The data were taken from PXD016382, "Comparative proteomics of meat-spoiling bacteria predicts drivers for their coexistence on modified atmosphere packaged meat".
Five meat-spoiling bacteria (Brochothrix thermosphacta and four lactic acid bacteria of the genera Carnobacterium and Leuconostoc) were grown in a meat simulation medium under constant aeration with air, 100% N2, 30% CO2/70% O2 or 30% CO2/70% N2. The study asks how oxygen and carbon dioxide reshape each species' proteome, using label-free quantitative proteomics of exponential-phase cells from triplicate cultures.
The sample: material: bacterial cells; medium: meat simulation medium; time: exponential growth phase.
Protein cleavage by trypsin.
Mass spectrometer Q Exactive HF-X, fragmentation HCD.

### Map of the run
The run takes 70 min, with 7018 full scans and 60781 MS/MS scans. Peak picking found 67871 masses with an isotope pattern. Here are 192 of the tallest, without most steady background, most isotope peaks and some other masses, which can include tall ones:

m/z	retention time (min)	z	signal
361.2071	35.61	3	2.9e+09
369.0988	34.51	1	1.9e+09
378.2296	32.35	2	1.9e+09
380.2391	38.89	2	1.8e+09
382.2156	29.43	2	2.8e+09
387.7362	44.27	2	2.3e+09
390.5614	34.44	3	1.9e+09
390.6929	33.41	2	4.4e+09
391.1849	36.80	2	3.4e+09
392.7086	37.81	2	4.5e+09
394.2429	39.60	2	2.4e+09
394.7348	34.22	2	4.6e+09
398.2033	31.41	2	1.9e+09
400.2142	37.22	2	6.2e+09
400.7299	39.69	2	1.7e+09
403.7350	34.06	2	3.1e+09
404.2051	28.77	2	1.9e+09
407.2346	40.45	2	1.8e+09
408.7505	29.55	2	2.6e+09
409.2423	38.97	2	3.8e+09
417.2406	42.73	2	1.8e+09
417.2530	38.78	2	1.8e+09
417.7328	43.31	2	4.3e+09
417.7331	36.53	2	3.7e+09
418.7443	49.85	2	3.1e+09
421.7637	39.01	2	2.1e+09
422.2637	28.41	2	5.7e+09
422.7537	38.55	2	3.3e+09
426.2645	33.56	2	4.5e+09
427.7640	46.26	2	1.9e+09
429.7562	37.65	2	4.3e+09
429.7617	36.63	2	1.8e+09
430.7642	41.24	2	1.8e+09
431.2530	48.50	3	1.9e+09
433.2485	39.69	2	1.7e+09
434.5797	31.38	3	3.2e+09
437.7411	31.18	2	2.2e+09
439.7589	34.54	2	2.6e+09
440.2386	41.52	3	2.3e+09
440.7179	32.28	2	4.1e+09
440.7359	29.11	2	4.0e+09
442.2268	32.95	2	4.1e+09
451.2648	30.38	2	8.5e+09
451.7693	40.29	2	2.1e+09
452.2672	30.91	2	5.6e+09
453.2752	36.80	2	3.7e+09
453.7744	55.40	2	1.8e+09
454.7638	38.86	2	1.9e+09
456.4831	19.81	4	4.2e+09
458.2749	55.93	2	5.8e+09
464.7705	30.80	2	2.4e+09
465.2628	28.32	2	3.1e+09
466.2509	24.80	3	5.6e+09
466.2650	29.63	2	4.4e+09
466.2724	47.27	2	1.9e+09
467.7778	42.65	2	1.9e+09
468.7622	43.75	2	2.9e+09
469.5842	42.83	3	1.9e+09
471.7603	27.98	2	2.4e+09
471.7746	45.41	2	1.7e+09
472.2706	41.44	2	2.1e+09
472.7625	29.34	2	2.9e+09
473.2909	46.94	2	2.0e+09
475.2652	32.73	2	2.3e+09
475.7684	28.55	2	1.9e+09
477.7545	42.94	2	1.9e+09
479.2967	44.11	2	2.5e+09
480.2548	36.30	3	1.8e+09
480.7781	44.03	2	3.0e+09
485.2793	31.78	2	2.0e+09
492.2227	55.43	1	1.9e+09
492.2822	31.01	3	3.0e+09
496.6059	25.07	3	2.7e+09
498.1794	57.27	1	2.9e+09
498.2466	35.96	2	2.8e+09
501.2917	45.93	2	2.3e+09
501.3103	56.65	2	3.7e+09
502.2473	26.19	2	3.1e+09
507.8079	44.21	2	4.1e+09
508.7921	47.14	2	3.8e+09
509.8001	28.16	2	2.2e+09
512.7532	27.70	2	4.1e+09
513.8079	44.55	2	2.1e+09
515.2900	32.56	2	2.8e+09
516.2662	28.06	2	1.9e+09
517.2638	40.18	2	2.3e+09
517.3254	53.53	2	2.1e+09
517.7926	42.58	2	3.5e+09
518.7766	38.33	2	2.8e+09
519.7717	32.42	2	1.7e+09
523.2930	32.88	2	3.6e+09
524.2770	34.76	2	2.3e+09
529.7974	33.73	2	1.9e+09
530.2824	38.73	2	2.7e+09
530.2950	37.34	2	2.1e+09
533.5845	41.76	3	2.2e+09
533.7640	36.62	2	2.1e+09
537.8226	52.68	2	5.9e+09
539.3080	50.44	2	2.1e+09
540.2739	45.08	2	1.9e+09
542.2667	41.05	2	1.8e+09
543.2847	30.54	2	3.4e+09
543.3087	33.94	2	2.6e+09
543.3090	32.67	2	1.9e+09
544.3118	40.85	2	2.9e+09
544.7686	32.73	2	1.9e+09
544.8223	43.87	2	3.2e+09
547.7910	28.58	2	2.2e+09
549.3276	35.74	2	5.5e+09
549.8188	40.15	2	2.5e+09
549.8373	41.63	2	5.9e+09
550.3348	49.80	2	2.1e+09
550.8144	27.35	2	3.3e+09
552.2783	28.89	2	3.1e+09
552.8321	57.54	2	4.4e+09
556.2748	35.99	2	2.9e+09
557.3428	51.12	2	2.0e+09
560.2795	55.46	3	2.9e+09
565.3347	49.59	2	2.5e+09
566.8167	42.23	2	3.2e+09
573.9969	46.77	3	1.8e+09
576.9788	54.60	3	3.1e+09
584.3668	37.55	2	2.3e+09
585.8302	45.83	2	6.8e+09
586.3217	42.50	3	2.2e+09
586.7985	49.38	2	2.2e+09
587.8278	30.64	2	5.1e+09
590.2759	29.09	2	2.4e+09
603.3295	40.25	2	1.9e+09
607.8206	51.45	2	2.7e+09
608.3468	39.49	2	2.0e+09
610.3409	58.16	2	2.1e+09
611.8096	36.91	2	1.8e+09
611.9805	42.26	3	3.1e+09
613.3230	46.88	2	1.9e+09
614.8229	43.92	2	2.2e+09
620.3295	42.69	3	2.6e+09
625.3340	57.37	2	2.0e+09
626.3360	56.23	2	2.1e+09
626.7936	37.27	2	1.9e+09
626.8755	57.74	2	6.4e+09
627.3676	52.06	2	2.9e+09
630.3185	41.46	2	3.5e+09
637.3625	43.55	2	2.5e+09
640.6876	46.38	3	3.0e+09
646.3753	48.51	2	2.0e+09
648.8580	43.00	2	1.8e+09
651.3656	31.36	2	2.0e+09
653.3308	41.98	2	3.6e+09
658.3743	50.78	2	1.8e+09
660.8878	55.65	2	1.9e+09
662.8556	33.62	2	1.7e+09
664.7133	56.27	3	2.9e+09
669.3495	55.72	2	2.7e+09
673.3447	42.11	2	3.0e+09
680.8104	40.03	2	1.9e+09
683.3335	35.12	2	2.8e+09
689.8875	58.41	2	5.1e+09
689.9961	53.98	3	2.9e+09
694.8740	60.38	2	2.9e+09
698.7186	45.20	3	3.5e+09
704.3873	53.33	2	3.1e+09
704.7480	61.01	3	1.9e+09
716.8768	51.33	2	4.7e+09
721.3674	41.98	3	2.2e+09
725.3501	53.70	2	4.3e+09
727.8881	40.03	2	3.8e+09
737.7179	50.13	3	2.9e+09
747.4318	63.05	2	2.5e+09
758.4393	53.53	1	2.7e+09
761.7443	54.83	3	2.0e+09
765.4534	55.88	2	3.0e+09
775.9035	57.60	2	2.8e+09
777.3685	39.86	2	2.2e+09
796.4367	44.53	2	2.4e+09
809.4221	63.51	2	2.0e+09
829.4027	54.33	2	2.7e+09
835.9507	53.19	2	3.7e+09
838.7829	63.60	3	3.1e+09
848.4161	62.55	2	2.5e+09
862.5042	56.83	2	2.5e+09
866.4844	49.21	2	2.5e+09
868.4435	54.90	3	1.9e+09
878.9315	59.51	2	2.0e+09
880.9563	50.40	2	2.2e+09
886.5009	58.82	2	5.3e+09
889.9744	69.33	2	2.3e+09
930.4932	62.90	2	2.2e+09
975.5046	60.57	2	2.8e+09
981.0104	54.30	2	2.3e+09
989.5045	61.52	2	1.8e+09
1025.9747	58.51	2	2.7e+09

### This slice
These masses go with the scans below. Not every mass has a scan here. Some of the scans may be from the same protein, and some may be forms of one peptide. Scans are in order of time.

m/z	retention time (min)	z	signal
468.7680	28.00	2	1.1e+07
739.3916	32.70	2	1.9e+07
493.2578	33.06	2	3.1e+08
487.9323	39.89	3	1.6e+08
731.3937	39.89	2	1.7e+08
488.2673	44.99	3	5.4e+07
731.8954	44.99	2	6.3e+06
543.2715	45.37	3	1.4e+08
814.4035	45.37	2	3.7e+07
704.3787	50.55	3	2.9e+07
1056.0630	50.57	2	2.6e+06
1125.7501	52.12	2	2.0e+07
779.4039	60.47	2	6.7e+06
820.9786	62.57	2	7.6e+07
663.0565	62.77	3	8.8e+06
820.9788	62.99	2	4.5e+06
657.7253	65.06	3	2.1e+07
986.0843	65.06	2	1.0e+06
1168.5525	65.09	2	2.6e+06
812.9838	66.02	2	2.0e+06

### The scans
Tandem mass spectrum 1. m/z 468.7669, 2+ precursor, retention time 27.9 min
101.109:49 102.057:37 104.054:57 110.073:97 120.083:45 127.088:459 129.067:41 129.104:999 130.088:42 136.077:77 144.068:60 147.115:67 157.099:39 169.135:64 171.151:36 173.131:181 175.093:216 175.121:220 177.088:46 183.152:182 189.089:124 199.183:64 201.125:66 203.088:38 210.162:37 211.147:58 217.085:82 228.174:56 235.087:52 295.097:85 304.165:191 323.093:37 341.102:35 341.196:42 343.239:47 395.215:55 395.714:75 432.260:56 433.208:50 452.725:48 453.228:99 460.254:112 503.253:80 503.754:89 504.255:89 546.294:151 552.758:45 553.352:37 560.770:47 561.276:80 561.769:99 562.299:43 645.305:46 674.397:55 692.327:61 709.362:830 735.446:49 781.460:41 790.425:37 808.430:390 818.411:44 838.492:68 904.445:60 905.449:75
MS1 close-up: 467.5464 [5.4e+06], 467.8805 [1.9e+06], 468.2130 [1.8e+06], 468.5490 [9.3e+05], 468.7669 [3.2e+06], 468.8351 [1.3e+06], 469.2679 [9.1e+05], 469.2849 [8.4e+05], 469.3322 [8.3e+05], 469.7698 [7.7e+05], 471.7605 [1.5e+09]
Sequence: KVYLEER (confidence 99%)
Source protein: Phosphoenolpyruvate-protein phosphotransferase (ptsP, A0AB35G1P4)
What each peak is:
ion	m/z
a1	101.109
imm. E	102.057
imm. Y	136.077
y1	175.121
b2-H2O	210.162
b2-NH3	211.147
b2	228.174
y2	304.165
y6-H2O^2	395.714
y3	433.208
parent-NH3^2	460.254
y4	546.294
y5-NH3	692.327
y5	709.362
y6-H2O	790.425
y6	808.430

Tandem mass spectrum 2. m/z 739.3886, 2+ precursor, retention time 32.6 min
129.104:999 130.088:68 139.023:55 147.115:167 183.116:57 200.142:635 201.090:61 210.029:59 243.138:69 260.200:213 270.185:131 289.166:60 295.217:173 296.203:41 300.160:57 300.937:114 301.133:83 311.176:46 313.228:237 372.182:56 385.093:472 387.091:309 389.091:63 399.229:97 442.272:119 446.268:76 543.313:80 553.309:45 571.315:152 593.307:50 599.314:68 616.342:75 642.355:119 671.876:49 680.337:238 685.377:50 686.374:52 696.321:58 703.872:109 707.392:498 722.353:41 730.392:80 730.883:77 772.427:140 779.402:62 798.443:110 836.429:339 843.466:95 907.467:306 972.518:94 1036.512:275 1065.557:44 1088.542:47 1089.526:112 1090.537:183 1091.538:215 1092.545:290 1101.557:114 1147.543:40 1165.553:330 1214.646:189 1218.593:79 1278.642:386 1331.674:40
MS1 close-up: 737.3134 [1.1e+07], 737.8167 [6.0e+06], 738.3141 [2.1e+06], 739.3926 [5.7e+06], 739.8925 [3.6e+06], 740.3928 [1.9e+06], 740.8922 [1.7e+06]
Sequence: AKLEEAGVSM[Oxidation]GEIK (confidence 99%)
Source protein: Phosphoenolpyruvate-protein phosphotransferase (ptsP, A0AB35G1P4)
What each peak is:
ion	m/z
y1-H2O	129.104
y1-NH3	130.088
y1	147.115
b2-NH3	183.116
b2	200.142
internal-EA	201.090
internal-LE	243.138
y2	260.200
b3-H2O	295.217
b3-NH3	296.203
internal-GEI	300.160
b3	313.228
internal-LEE	372.182
b4	442.272
y4	446.268
b5-H2O	553.309
b5	571.315
y5	593.307
y6-CH4SO	616.342
b6	642.355
y13-CH4SO^2	671.876
y6	680.337
y13^2	703.872
parent-CH4SO^2	707.392
parent-H2O^2	730.392
parent-NH3^2	730.883
y8-CH4SO	772.427
y7	779.402
b8	798.443
y8	836.429
y9-CH4SO	843.466
y9	907.467
y10-CH4SO	972.518
y10	1036.512
y11-CH4SO	1101.557
y11-H2O	1147.543
y11	1165.553
y12-CH4SO	1214.646
b12	1218.593
y12	1278.642
b13	1331.674

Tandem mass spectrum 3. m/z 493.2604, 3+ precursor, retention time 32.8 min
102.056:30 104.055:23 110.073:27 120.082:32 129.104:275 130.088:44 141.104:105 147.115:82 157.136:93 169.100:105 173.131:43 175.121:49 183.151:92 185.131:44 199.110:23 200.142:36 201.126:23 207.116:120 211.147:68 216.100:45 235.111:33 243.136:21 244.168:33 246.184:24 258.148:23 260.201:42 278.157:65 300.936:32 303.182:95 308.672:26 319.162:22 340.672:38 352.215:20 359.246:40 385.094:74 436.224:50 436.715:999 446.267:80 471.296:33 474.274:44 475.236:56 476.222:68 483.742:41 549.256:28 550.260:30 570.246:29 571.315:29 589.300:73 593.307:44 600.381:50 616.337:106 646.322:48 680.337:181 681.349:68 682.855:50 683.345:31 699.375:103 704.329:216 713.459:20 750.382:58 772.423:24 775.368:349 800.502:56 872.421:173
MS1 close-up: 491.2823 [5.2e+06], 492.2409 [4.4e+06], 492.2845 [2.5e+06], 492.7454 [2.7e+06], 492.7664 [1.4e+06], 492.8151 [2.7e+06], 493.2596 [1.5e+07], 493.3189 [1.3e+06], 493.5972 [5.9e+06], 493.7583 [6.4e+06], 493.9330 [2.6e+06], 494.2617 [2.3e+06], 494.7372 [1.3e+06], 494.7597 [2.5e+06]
The same neutral mass as scan 2, at another charge and at about the same time. Shared peaks include scan 2's b2, b5, y1, y2, y4, y5 and y6.
Sequence: AKLEEAGVSM[Oxidation]GEIK (confidence 90%)
Source protein: Phosphoenolpyruvate-protein phosphotransferase (ptsP, A0AB35G1P4)
What each peak is:
ion	m/z
imm. E	102.056
imm. M	104.055
y1-H2O	129.104
y1-NH3	130.088
y1	147.115
b2	200.142
y2	260.201
y6-CH4SO^2	308.672
y6^2	340.672
y4	446.267
b5	571.315
y5	593.307
y6-CH4SO	616.337
y6	680.337
b7	699.375

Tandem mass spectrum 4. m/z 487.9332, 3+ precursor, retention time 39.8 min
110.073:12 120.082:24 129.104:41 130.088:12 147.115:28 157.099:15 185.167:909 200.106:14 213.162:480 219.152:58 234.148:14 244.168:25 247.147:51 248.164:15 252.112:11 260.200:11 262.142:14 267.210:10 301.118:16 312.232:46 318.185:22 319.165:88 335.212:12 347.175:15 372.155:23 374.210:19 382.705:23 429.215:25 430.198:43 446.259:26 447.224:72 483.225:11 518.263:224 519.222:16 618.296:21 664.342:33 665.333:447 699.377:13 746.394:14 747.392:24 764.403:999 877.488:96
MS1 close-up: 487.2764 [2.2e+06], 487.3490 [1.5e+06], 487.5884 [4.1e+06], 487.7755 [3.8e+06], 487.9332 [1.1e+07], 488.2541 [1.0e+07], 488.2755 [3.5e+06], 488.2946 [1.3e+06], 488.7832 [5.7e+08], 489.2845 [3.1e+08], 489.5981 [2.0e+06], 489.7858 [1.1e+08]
Against scan 3, this peptide measures about 15.98 Da lighter. Recurring here: that scan's b7, y1 and y2. Moved by the same mass: scan 3's y6 to 664.342.
Sequence: AKLEEAGVSMGEIK (confidence 90%)
Source protein: Phosphoenolpyruvate-protein phosphotransferase (ptsP, A0AB35G1P4)
What each peak is:
ion	m/z
y1-H2O	129.104
y1-NH3	130.088
y1	147.115
y2	260.200
y6	664.342
b7	699.377
Likely interfering peptide: VIVFAQGDK, 2+, precursor 488.78. Ions: b2 213.162, y2 262.142, b3 312.232, y3 319.165, y4 447.224, y5 518.263, y6 665.333, y7 764.403, y8 877.488

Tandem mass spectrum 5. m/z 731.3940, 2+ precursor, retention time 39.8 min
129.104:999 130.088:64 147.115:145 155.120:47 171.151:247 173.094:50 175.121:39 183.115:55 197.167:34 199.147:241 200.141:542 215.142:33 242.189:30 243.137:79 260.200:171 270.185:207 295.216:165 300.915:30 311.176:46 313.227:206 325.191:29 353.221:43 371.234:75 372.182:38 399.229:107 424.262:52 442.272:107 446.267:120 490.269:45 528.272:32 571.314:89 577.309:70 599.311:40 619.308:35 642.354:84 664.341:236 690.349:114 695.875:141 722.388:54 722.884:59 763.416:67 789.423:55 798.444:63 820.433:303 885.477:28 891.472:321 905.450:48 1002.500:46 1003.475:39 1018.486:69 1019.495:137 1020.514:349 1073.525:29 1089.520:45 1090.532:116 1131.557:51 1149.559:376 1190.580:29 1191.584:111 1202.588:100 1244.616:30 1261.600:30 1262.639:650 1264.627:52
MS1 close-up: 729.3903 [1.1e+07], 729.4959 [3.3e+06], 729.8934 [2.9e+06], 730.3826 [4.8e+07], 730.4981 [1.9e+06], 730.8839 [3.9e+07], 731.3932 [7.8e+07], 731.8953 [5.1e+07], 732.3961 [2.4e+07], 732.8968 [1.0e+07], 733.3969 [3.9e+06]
The same neutral mass as scan 4, at another charge and at about the same time. Recurring here: scan 4's y1, y2 and y6.
Sequence: AKLEEAGVSMGEIK (confidence 99%)
Source protein: Phosphoenolpyruvate-protein phosphotransferase (ptsP, A0AB35G1P4)
What each peak is:
ion	m/z
y1-H2O	129.104
y1-NH3	130.088
y1	147.115
b2-NH3	183.115
b2	200.141
internal-LE-CO	215.142
y2-H2O	242.189
internal-LE	243.137
y2	260.200
b3-H2O	295.216
b3	313.227
y3-H2O	371.234
internal-LEE	372.182
b4-H2O	424.262
b4	442.272
y4	446.267
b11-H2O^2	528.272
b5	571.314
y5	577.309
b6	642.354
y6	664.341
y13^2	695.875
parent-H2O^2	722.388
parent-NH3^2	722.884
y7	763.416
b8	798.444
y8	820.433
b9	885.477
y9	891.472
y10-H2O	1002.500
y10	1020.514
y11-H2O	1131.557
y11	1149.559
b12	1202.588
y12	1262.639
Likely interfering peptide: VVATANDVAESVER, 2+, precursor 730.38. Ions: y1 175.121, b2 199.147, b3 270.185, y4 490.269, y5 619.308, y6 690.349, y7 789.423, y9 1018.486, y11 1190.580

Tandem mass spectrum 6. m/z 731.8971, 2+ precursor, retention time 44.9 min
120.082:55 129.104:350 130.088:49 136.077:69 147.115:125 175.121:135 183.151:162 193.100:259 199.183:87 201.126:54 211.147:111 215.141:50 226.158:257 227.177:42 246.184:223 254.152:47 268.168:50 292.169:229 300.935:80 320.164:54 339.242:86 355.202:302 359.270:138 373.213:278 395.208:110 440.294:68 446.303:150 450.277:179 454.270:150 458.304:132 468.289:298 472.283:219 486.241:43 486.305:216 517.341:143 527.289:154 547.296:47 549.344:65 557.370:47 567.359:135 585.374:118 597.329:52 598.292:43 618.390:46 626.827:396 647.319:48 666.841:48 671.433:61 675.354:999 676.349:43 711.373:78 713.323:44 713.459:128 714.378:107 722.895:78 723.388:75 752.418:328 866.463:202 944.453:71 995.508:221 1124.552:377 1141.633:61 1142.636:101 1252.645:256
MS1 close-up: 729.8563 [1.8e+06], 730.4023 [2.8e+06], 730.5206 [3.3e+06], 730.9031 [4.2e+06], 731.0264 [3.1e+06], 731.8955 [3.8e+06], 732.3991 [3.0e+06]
Sequence: LPKEENPFLGYR (confidence 99%)
Source protein: Phosphoenolpyruvate-protein phosphotransferase (ptsP, A0AB35G1P4)
What each peak is:
ion	m/z
imm. F	120.082
imm. Y	136.077
y1	175.121
a2	183.151
b2	211.147
internal-PK	226.158
b3	339.242
internal-PKE	355.202
y3	395.208
a4	440.294
b4-H2O	450.277
b4	468.289
b5	597.329
internal-PKEEN	598.292
y10^2	626.827
y11-NH3^2	666.841
y11^2	675.354
b6	711.373
parent-H2O^2	722.895
parent-NH3^2	723.388
y6	752.418
y7	866.463
y8	995.508
y9	1124.552
y10	1252.645

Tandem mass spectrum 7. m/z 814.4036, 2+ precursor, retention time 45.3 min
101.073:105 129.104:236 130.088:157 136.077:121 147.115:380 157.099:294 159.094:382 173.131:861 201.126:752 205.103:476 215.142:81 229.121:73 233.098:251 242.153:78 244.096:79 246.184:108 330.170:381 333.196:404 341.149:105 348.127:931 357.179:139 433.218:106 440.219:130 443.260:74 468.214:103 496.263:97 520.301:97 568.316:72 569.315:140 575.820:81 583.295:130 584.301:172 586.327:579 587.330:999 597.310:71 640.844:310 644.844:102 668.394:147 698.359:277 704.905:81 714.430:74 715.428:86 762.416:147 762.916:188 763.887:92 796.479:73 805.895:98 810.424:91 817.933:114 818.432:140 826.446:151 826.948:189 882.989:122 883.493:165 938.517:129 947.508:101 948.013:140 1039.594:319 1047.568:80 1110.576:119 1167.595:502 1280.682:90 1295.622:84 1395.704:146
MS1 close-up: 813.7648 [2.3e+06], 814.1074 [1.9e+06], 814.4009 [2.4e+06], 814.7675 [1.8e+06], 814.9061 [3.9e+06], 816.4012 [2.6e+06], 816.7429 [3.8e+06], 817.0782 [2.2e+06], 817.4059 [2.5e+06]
Sequence: TMDIGGDKNLSYWK (confidence 99%)
Source protein: Phosphoenolpyruvate-protein phosphotransferase (ptsP, A0AB35G1P4)
What each peak is:
ion	m/z
y1-H2O	129.104
y1-NH3	130.088
imm. Y	136.077
y1	147.115
imm. W	159.094
a2	205.103
b2	233.098
y2	333.196
b3	348.127
y3	496.263
y4	583.295
y10^2	584.301
y11^2	640.844
y12^2	698.359
parent-NH3^2	805.895
y6	810.424
y7	938.517
y9	1110.576
y10	1167.595
y11	1280.682
b12	1295.622
y12	1395.704

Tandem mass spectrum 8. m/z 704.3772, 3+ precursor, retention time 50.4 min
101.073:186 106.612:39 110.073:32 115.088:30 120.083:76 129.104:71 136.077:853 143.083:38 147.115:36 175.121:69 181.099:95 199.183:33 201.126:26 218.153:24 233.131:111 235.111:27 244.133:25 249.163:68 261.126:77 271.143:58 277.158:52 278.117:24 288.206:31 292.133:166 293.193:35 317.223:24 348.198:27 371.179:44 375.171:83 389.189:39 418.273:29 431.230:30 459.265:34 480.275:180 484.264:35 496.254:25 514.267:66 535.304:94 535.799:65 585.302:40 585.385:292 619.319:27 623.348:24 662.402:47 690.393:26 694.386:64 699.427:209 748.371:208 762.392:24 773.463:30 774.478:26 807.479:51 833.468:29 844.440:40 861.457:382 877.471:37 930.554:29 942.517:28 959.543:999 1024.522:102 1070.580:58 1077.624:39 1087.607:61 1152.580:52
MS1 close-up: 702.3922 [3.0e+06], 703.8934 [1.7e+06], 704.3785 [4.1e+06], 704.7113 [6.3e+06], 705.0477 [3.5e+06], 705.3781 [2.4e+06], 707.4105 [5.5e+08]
Sequence: GNDKVAYLYQPYNPSILR (confidence 99%)
Source protein: Phosphoenolpyruvate-protein phosphotransferase (ptsP, A0AB35G1P4)
What each peak is:
ion	m/z
imm. Q	101.073
imm. Y	136.077
y1	175.121
internal-SI	201.126
internal-PY-CO	233.131
internal-AY	235.111
internal-DK	244.133
internal-YL-CO	249.163
internal-PY	261.126
internal-YL	277.158
internal-YN	278.117
y2	288.206
internal-YQ	292.133
y5^2	293.193
internal-AYL	348.198
internal-PYN	375.171
internal-YQP	389.189
b8^2	431.230
y8^2	480.275
b5-H2O	496.254
b5	514.267
y9-H2O^2	535.304
b6	585.302
y6	699.427
b7	748.371
b8	861.457
y8-NH3	942.517
y8	959.543
b9	1024.522
y9-NH3	1070.580
y9	1087.607
b10	1152.580

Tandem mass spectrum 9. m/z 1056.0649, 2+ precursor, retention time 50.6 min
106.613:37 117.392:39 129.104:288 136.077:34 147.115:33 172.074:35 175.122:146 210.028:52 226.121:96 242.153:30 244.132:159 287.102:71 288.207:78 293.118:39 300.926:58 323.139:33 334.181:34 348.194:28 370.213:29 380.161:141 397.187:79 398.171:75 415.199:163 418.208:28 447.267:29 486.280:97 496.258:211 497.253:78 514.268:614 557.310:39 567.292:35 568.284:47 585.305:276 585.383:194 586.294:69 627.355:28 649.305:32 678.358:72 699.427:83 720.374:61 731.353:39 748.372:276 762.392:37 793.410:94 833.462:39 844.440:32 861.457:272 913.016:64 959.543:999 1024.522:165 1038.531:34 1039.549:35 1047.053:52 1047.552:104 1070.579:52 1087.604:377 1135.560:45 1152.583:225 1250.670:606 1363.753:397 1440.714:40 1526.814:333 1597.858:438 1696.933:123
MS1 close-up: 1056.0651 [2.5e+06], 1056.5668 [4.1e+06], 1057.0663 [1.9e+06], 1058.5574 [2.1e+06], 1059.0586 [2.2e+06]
The same neutral mass as scan 8, at another charge and at about the same time. Recurring here: that scan's b8, b9, b10, y1, y2, y6, y8 and y9.
Sequence: GNDKVAYLYQPYNPSILR (confidence 99%)
Source protein: Phosphoenolpyruvate-protein phosphotransferase (ptsP, A0AB35G1P4)
What each peak is:
ion	m/z
imm. Y	136.077
b2	172.074
y1	175.122
internal-QP	226.121
internal-DK	244.132
b3	287.102
y2	288.207
internal-VAY	334.181
internal-AYL	348.194
b4-H2O	397.187
b4-NH3	398.171
b4	415.199
internal-VAYL	447.267
b5-H2O	496.258
b5	514.268
a6	557.310
b6-H2O	567.292
b10-NH3^2	568.284
b6	585.305
y5	585.383
y6	699.427
a7	720.374
b7	748.372
a8	833.462
b8	861.457
y15^2	913.016
y8	959.543
b9	1024.522
parent-H2O^2	1047.053
parent-NH3^2	1047.552
y9-NH3	1070.579
y9	1087.604
b10-NH3	1135.560
b10	1152.583
y10	1250.670
y11	1363.753
y12	1526.814
y13	1597.858
y14	1696.933

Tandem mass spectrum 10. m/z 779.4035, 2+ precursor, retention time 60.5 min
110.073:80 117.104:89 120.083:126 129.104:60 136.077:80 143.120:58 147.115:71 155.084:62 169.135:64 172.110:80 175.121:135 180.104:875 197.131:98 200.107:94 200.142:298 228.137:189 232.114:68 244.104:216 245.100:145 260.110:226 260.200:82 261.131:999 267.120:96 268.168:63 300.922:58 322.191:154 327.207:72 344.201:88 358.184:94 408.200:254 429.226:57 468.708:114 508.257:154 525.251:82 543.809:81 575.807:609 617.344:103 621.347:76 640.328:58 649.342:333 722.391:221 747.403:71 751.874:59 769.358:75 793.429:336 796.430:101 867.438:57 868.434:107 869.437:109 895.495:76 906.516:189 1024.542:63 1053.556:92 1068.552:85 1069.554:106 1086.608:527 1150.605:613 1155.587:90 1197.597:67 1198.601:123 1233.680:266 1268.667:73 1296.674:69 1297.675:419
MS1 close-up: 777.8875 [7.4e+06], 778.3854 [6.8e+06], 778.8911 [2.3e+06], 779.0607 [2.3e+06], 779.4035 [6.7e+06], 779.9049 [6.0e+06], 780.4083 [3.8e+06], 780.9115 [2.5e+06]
Sequence: IM[Oxidation]FPM[Oxidation]IATLGEFR (confidence 99%)
Source protein: Phosphoenolpyruvate-protein phosphotransferase (ptsP, A0AB35G1P4)
What each peak is:
ion	m/z
imm. F	120.083
y1	175.121
b2-CH4SO	197.131
internal-PM[Oxidation]	245.100
b2	261.131
y2	322.191
b3-CH4SO	344.201
internal-PM[Oxidation]I	358.184
b3	408.200
y4	508.257
y10-CH4SO^2	543.809
y10^2	575.807
y11-CH4SO^2	617.344
y5	621.347
y11^2	649.342
y6	722.391
parent-CH4SO^2	747.403
y7	793.429
y8	906.516
y9	1053.556
y10-CH4SO	1086.608
y10	1150.605
y11-CH4SO	1233.680
y11	1297.675

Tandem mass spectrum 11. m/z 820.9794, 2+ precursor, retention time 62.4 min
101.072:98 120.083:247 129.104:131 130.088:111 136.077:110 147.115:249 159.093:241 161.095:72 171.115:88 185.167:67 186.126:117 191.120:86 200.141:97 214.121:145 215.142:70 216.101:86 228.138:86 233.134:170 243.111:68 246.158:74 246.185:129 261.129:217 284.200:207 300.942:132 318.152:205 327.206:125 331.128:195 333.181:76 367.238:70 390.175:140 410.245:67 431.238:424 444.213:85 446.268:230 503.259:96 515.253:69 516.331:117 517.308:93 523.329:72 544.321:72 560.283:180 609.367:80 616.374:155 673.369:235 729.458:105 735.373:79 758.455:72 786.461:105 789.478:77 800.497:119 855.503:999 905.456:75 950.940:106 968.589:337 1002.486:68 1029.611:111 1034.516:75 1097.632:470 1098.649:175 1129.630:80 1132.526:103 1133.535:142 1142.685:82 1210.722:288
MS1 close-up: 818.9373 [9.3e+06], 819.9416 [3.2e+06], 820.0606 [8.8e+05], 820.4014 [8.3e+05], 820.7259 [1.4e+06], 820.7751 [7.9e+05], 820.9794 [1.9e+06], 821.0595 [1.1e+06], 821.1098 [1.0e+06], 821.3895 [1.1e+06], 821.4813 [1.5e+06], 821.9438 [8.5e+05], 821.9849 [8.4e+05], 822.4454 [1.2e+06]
Sequence: LGIM[Oxidation]IEIPAAAVLADK (confidence 99%)
Source protein: Phosphoenolpyruvate-protein phosphotransferase (ptsP, A0AB35G1P4)
What each peak is:
ion	m/z
y1-H2O	129.104
y1-NH3	130.088
y1	147.115
b2	171.115
internal-AAA	214.121
internal-IM[Oxidation]-CO	233.134
internal-IM[Oxidation]	261.129
b3	284.200
internal-GIM[Oxidation]	318.152
y3	333.181
b4-CH4SO	367.238
internal-M[Oxidation]IE	390.175
internal-PAAAV	410.245
b4	431.238
y4	446.268
internal-IM[Oxidation]IE	503.259
a5	516.331
internal-PAAAVL	523.329
b5	544.321
b6-CH4SO	609.367
y6	616.374
b6	673.369
y8	758.455
y9	855.503
y10	968.589
y11	1097.632
y12	1210.722
Likely interfering peptide: TNDIAGDGTTTATVLTQAIVAEGLK, 3+, precursor 820.78. Ions: b2 216.101, b3 331.128, b4 444.213, b5 515.253, y5 517.308, y7 729.458, y8 800.497, y10 1029.611, y11 1142.685

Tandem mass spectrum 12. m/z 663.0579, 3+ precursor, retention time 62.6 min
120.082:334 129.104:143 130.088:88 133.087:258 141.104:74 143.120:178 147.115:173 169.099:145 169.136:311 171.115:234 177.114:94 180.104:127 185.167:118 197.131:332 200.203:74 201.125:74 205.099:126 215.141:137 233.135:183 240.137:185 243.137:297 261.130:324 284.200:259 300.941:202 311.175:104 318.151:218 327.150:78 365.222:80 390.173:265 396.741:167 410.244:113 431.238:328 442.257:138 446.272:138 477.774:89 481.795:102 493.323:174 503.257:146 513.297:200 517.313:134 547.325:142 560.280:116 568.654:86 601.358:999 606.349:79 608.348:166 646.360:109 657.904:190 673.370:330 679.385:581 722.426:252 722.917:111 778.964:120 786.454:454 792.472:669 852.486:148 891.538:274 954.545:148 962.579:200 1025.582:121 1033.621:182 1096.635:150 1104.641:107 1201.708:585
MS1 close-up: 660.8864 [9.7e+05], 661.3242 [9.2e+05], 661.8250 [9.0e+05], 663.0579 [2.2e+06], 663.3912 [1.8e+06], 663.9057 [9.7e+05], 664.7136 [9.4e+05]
Against scan 11, the neutral mass is about 346.21 Da heavier. Shared peaks include that scan's b2, b3, b4, b6 and y1. Shifted by that mass: that scan's y3 to 679.385 (y6 here), y4 to 792.472 (y7 here), y6 to 962.579 (y9 here), y9 to 1201.708 (y12 here).
Sequence: LGIM[Oxidation]IEIPAAAVLADKFAK (confidence 99%)
Source protein: Phosphoenolpyruvate-protein phosphotransferase (ptsP, A0AB35G1P4)
What each peak is:
ion	m/z
imm. F	120.082
y1-H2O	129.104
y1-NH3	130.088
internal-PA-CO	141.104
a2	143.120
y1	147.115
internal-PA	169.099
b2	171.115
y2-NH3	201.125
internal-IE-CO	215.141
internal-IM[Oxidation]-CO	233.135
internal-PAA	240.137
internal-IE	243.137
internal-IM[Oxidation]	261.130
b3	284.200
internal-PAAA	311.175
internal-GIM[Oxidation]	318.151
y3	365.222
internal-M[Oxidation]IE	390.173
y7^2	396.741
internal-PAAAV	410.244
b4	431.238
y8^2	446.272
y9^2	481.795
y4	493.323
internal-IM[Oxidation]IE	503.257
y10^2	517.313
y12^2	601.358
y5	608.348
y13^2	657.904
b6	673.370
y6	679.385
y14^2	722.426
y15^2	778.964
b7	786.454
y7	792.472
y16^2	852.486
y8	891.538
b9	954.545
y9	962.579
b10	1025.582
y10	1033.621
y12	1201.708

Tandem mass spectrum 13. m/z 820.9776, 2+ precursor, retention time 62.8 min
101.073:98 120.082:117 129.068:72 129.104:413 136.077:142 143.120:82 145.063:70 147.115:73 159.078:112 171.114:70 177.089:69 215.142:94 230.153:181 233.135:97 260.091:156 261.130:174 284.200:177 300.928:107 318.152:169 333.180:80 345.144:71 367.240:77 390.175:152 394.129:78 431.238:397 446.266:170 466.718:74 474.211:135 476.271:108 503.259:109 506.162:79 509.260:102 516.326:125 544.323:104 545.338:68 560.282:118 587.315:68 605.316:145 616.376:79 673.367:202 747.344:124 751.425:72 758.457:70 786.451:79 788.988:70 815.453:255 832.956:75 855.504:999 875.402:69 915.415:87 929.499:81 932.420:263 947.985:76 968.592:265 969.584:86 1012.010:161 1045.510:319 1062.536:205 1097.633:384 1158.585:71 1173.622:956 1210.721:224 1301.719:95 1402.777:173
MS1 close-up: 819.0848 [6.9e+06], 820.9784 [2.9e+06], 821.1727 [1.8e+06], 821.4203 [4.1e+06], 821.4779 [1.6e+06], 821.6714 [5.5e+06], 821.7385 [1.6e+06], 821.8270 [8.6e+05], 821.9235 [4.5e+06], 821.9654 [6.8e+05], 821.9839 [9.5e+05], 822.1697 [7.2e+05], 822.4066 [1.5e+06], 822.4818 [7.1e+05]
Same precursor as scan 11 and at about the same time. Shared peaks include scan 11's y3, y4, y6, y8, y9, y10, y11 and y12.
Sequence: LGIM[Oxidation]IEIPAAAVLADK (confidence 99%)
Source protein: Phosphoenolpyruvate-protein phosphotransferase (ptsP, A0AB35G1P4)
What each peak is:
ion	m/z
y1-H2O	129.104
a2	143.120
y1	147.115
b2	171.114
b3	284.200
internal-GIM[Oxidation]	318.152
y3	333.180
b4-CH4SO	367.240
internal-M[Oxidation]IE	390.175
b4	431.238
y4	446.266
internal-IM[Oxidation]IE	503.259
a5	516.326
b5	544.323
y5	545.338
y6	616.376
b6	673.367
y8	758.457
b7	786.451
y9	855.504
y10	968.592
y11	1097.633
y12	1210.721

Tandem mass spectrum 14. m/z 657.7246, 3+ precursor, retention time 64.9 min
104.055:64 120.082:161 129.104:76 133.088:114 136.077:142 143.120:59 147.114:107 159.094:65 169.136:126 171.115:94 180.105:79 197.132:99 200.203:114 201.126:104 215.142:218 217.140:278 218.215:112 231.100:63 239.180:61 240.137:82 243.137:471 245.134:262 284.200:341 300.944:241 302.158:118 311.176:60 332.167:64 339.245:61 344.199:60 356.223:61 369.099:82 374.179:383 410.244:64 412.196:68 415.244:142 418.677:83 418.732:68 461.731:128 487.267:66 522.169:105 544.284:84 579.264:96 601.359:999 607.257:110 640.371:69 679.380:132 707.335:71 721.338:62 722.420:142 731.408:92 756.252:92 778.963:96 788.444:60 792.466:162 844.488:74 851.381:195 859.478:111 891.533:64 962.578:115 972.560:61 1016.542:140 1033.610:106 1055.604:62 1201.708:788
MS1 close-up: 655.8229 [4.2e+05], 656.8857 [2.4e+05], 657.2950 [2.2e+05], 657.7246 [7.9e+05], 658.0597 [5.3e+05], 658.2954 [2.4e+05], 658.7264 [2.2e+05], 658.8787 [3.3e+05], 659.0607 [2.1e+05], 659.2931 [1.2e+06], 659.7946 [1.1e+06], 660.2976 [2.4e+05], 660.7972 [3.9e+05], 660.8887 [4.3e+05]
Against scan 12, this peptide measures about 16.00 Da lighter. Shared peaks include scan 12's y7, y8, y9, y10, y12, y12^2, y14^2 and y15^2. Shifted by that mass, divided by the ion's charge: scan 12's b4 to 415.244, y16^2 to 844.488.
Sequence: LGIMIEIPAAAVLADKFAK (confidence 99%)
Source protein: Phosphoenolpyruvate-protein phosphotransferase (ptsP, A0AB35G1P4)
What each peak is:
ion	m/z
imm. M	104.055
imm. F	120.082
y1-H2O	129.104
a2	143.120
y1	147.114
b2	171.115
y2-NH3	201.126
internal-IE-CO	215.142
internal-IM-CO	217.140
internal-PAA	240.137
internal-IE	243.137
internal-IM	245.134
b3	284.200
internal-GIM	302.158
internal-PAAA	311.176
internal-IEI	356.223
internal-MIE	374.179
internal-PAAAV	410.244
b4	415.244
internal-IMIE	487.267
y12^2	601.359
y6	679.380
y14^2	722.420
y15^2	778.963
y7	792.466
y16^2	844.488
y8	891.533
y9	962.578
y10	1033.610
y12	1201.708

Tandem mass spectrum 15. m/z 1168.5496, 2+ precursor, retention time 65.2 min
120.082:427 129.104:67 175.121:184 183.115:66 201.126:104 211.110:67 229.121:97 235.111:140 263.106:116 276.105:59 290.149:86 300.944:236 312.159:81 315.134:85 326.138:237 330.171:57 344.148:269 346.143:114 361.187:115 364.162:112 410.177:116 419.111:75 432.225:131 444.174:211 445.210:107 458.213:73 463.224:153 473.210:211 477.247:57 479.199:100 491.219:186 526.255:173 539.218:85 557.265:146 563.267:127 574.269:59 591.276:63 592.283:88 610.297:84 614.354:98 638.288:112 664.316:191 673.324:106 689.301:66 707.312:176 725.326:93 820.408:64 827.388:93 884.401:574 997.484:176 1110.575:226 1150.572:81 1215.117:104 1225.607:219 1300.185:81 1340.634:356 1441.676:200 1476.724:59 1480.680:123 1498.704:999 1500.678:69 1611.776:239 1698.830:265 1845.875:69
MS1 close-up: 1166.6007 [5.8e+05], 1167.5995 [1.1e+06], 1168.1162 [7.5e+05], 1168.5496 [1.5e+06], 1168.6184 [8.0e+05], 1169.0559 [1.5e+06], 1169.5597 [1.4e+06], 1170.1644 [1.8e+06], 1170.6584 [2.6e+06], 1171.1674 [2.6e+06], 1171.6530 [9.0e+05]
Sequence: EVDFFSIGTN[Deamidated]DLIGYTMAADR (confidence 99%)
Source protein: Phosphoenolpyruvate-protein phosphotransferase (ptsP, A0AB35G1P4)
What each peak is:
ion	m/z
imm. F	120.082
y1	175.121
a2	201.126
b2-H2O	211.110
b2	229.121
internal-FS	235.111
internal-DF	263.106
y2	290.149
b3-H2O	326.138
b3	344.148
y3	361.187
internal-DFF	410.177
y4	432.225
a4	463.224
b4-H2O	473.210
b4	491.219
y5	563.267
a5	610.297
b5	638.288
y6	664.316
b6-H2O	707.312
b6	725.326
b7-H2O	820.408
y7	827.388
y8	884.401
y9	997.484
y10	1110.575
y11	1225.607
y12	1340.634
y13	1441.676
y14-H2O	1480.680
y14	1498.704
y15	1611.776
y16	1698.830
y17	1845.875

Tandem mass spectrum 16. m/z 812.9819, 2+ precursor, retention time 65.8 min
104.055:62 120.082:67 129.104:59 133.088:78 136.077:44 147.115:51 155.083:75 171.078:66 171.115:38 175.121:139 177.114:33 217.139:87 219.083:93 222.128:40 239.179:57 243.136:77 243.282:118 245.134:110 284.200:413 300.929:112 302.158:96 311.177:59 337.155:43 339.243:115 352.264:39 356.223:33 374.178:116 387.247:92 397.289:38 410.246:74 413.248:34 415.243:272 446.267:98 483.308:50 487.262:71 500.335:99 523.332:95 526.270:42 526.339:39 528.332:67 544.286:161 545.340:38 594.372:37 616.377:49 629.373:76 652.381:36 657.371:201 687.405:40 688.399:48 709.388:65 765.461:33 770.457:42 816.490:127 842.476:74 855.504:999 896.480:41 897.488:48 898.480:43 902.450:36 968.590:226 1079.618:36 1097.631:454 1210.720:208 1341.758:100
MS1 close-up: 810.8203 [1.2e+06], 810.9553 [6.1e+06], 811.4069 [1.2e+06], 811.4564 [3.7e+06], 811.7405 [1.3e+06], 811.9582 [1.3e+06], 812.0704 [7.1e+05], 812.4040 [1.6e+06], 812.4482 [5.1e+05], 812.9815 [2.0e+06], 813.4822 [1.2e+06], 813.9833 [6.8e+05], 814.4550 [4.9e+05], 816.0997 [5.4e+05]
Relative to scan 13, this peptide measures about 15.99 Da lighter. The peaks in common include scan 13's y1, y4, y5, y6, y9, y10, y11 and y12. Shifted by that mass: that scan's b4 to 415.243, b5 to 528.332, b6 to 657.371, b7 to 770.457.
Sequence: LGIMIEIPAAAVLADK (confidence 99%)
Source protein: Phosphoenolpyruvate-protein phosphotransferase (ptsP, A0AB35G1P4)
What each peak is:
ion	m/z
imm. M	104.055
y1-H2O	129.104
y1	147.115
b2	171.115
internal-IM-CO	217.139
internal-IE	243.136
internal-IM	245.134
b3	284.200
internal-GIM	302.158
internal-PAAA	311.177
internal-IEI	356.223
internal-MIE	374.178
a4	387.247
internal-PAAAV	410.246
b4	415.243
y4	446.267
internal-IMIE	487.262
a5	500.335
internal-PAAAVL	523.332
b5	528.332
y5	545.340
y6	616.377
a6	629.373
b6	657.371
y7	687.405
b7	770.457
y9	855.504
y10	968.590
y11-H2O	1079.618
y11	1097.631
y12	1210.720
y13	1341.758

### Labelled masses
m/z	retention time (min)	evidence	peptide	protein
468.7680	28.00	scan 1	KVYLEER	ptsP
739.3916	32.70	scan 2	AKLEEAGVSM[Oxidation]GEIK	ptsP
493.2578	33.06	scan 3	AKLEEAGVSM[Oxidation]GEIK	ptsP
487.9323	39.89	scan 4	AKLEEAGVSMGEIK	ptsP
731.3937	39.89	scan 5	AKLEEAGVSMGEIK	ptsP
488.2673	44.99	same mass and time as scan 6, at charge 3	LPKEENPFLGYR	ptsP
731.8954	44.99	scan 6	LPKEENPFLGYR	ptsP
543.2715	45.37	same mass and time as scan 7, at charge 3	TMDIGGDKNLSYWK	ptsP
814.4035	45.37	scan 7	TMDIGGDKNLSYWK	ptsP
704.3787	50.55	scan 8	GNDKVAYLYQPYNPSILR	ptsP
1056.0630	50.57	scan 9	GNDKVAYLYQPYNPSILR	ptsP
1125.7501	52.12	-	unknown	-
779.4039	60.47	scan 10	IM[Oxidation]FPM[Oxidation]IATLGEFR	ptsP
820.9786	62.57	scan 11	LGIM[Oxidation]IEIPAAAVLADK	ptsP
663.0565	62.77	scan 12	LGIM[Oxidation]IEIPAAAVLADKFAK	ptsP
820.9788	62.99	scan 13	LGIM[Oxidation]IEIPAAAVLADK	ptsP
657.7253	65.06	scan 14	LGIMIEIPAAAVLADKFAK	ptsP
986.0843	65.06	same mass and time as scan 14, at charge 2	LGIMIEIPAAAVLADKFAK	ptsP
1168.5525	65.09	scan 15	EVDFFSIGTN[Deamidated]DLIGYTMAADR	ptsP
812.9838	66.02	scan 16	LGIMIEIPAAAVLADK	ptsP

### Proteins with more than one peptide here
- Scans 1, 2, 3, 4, 5, 6, 7, 8, 9, 10, 11, 12, 13, 14, 15 and 16: 9 peptides of Phosphoenolpyruvate-protein phosphotransferase (ptsP, A0AB35G1P4). These scans cover residues 335-360, 390-402 and 406-484 of its 571 residues.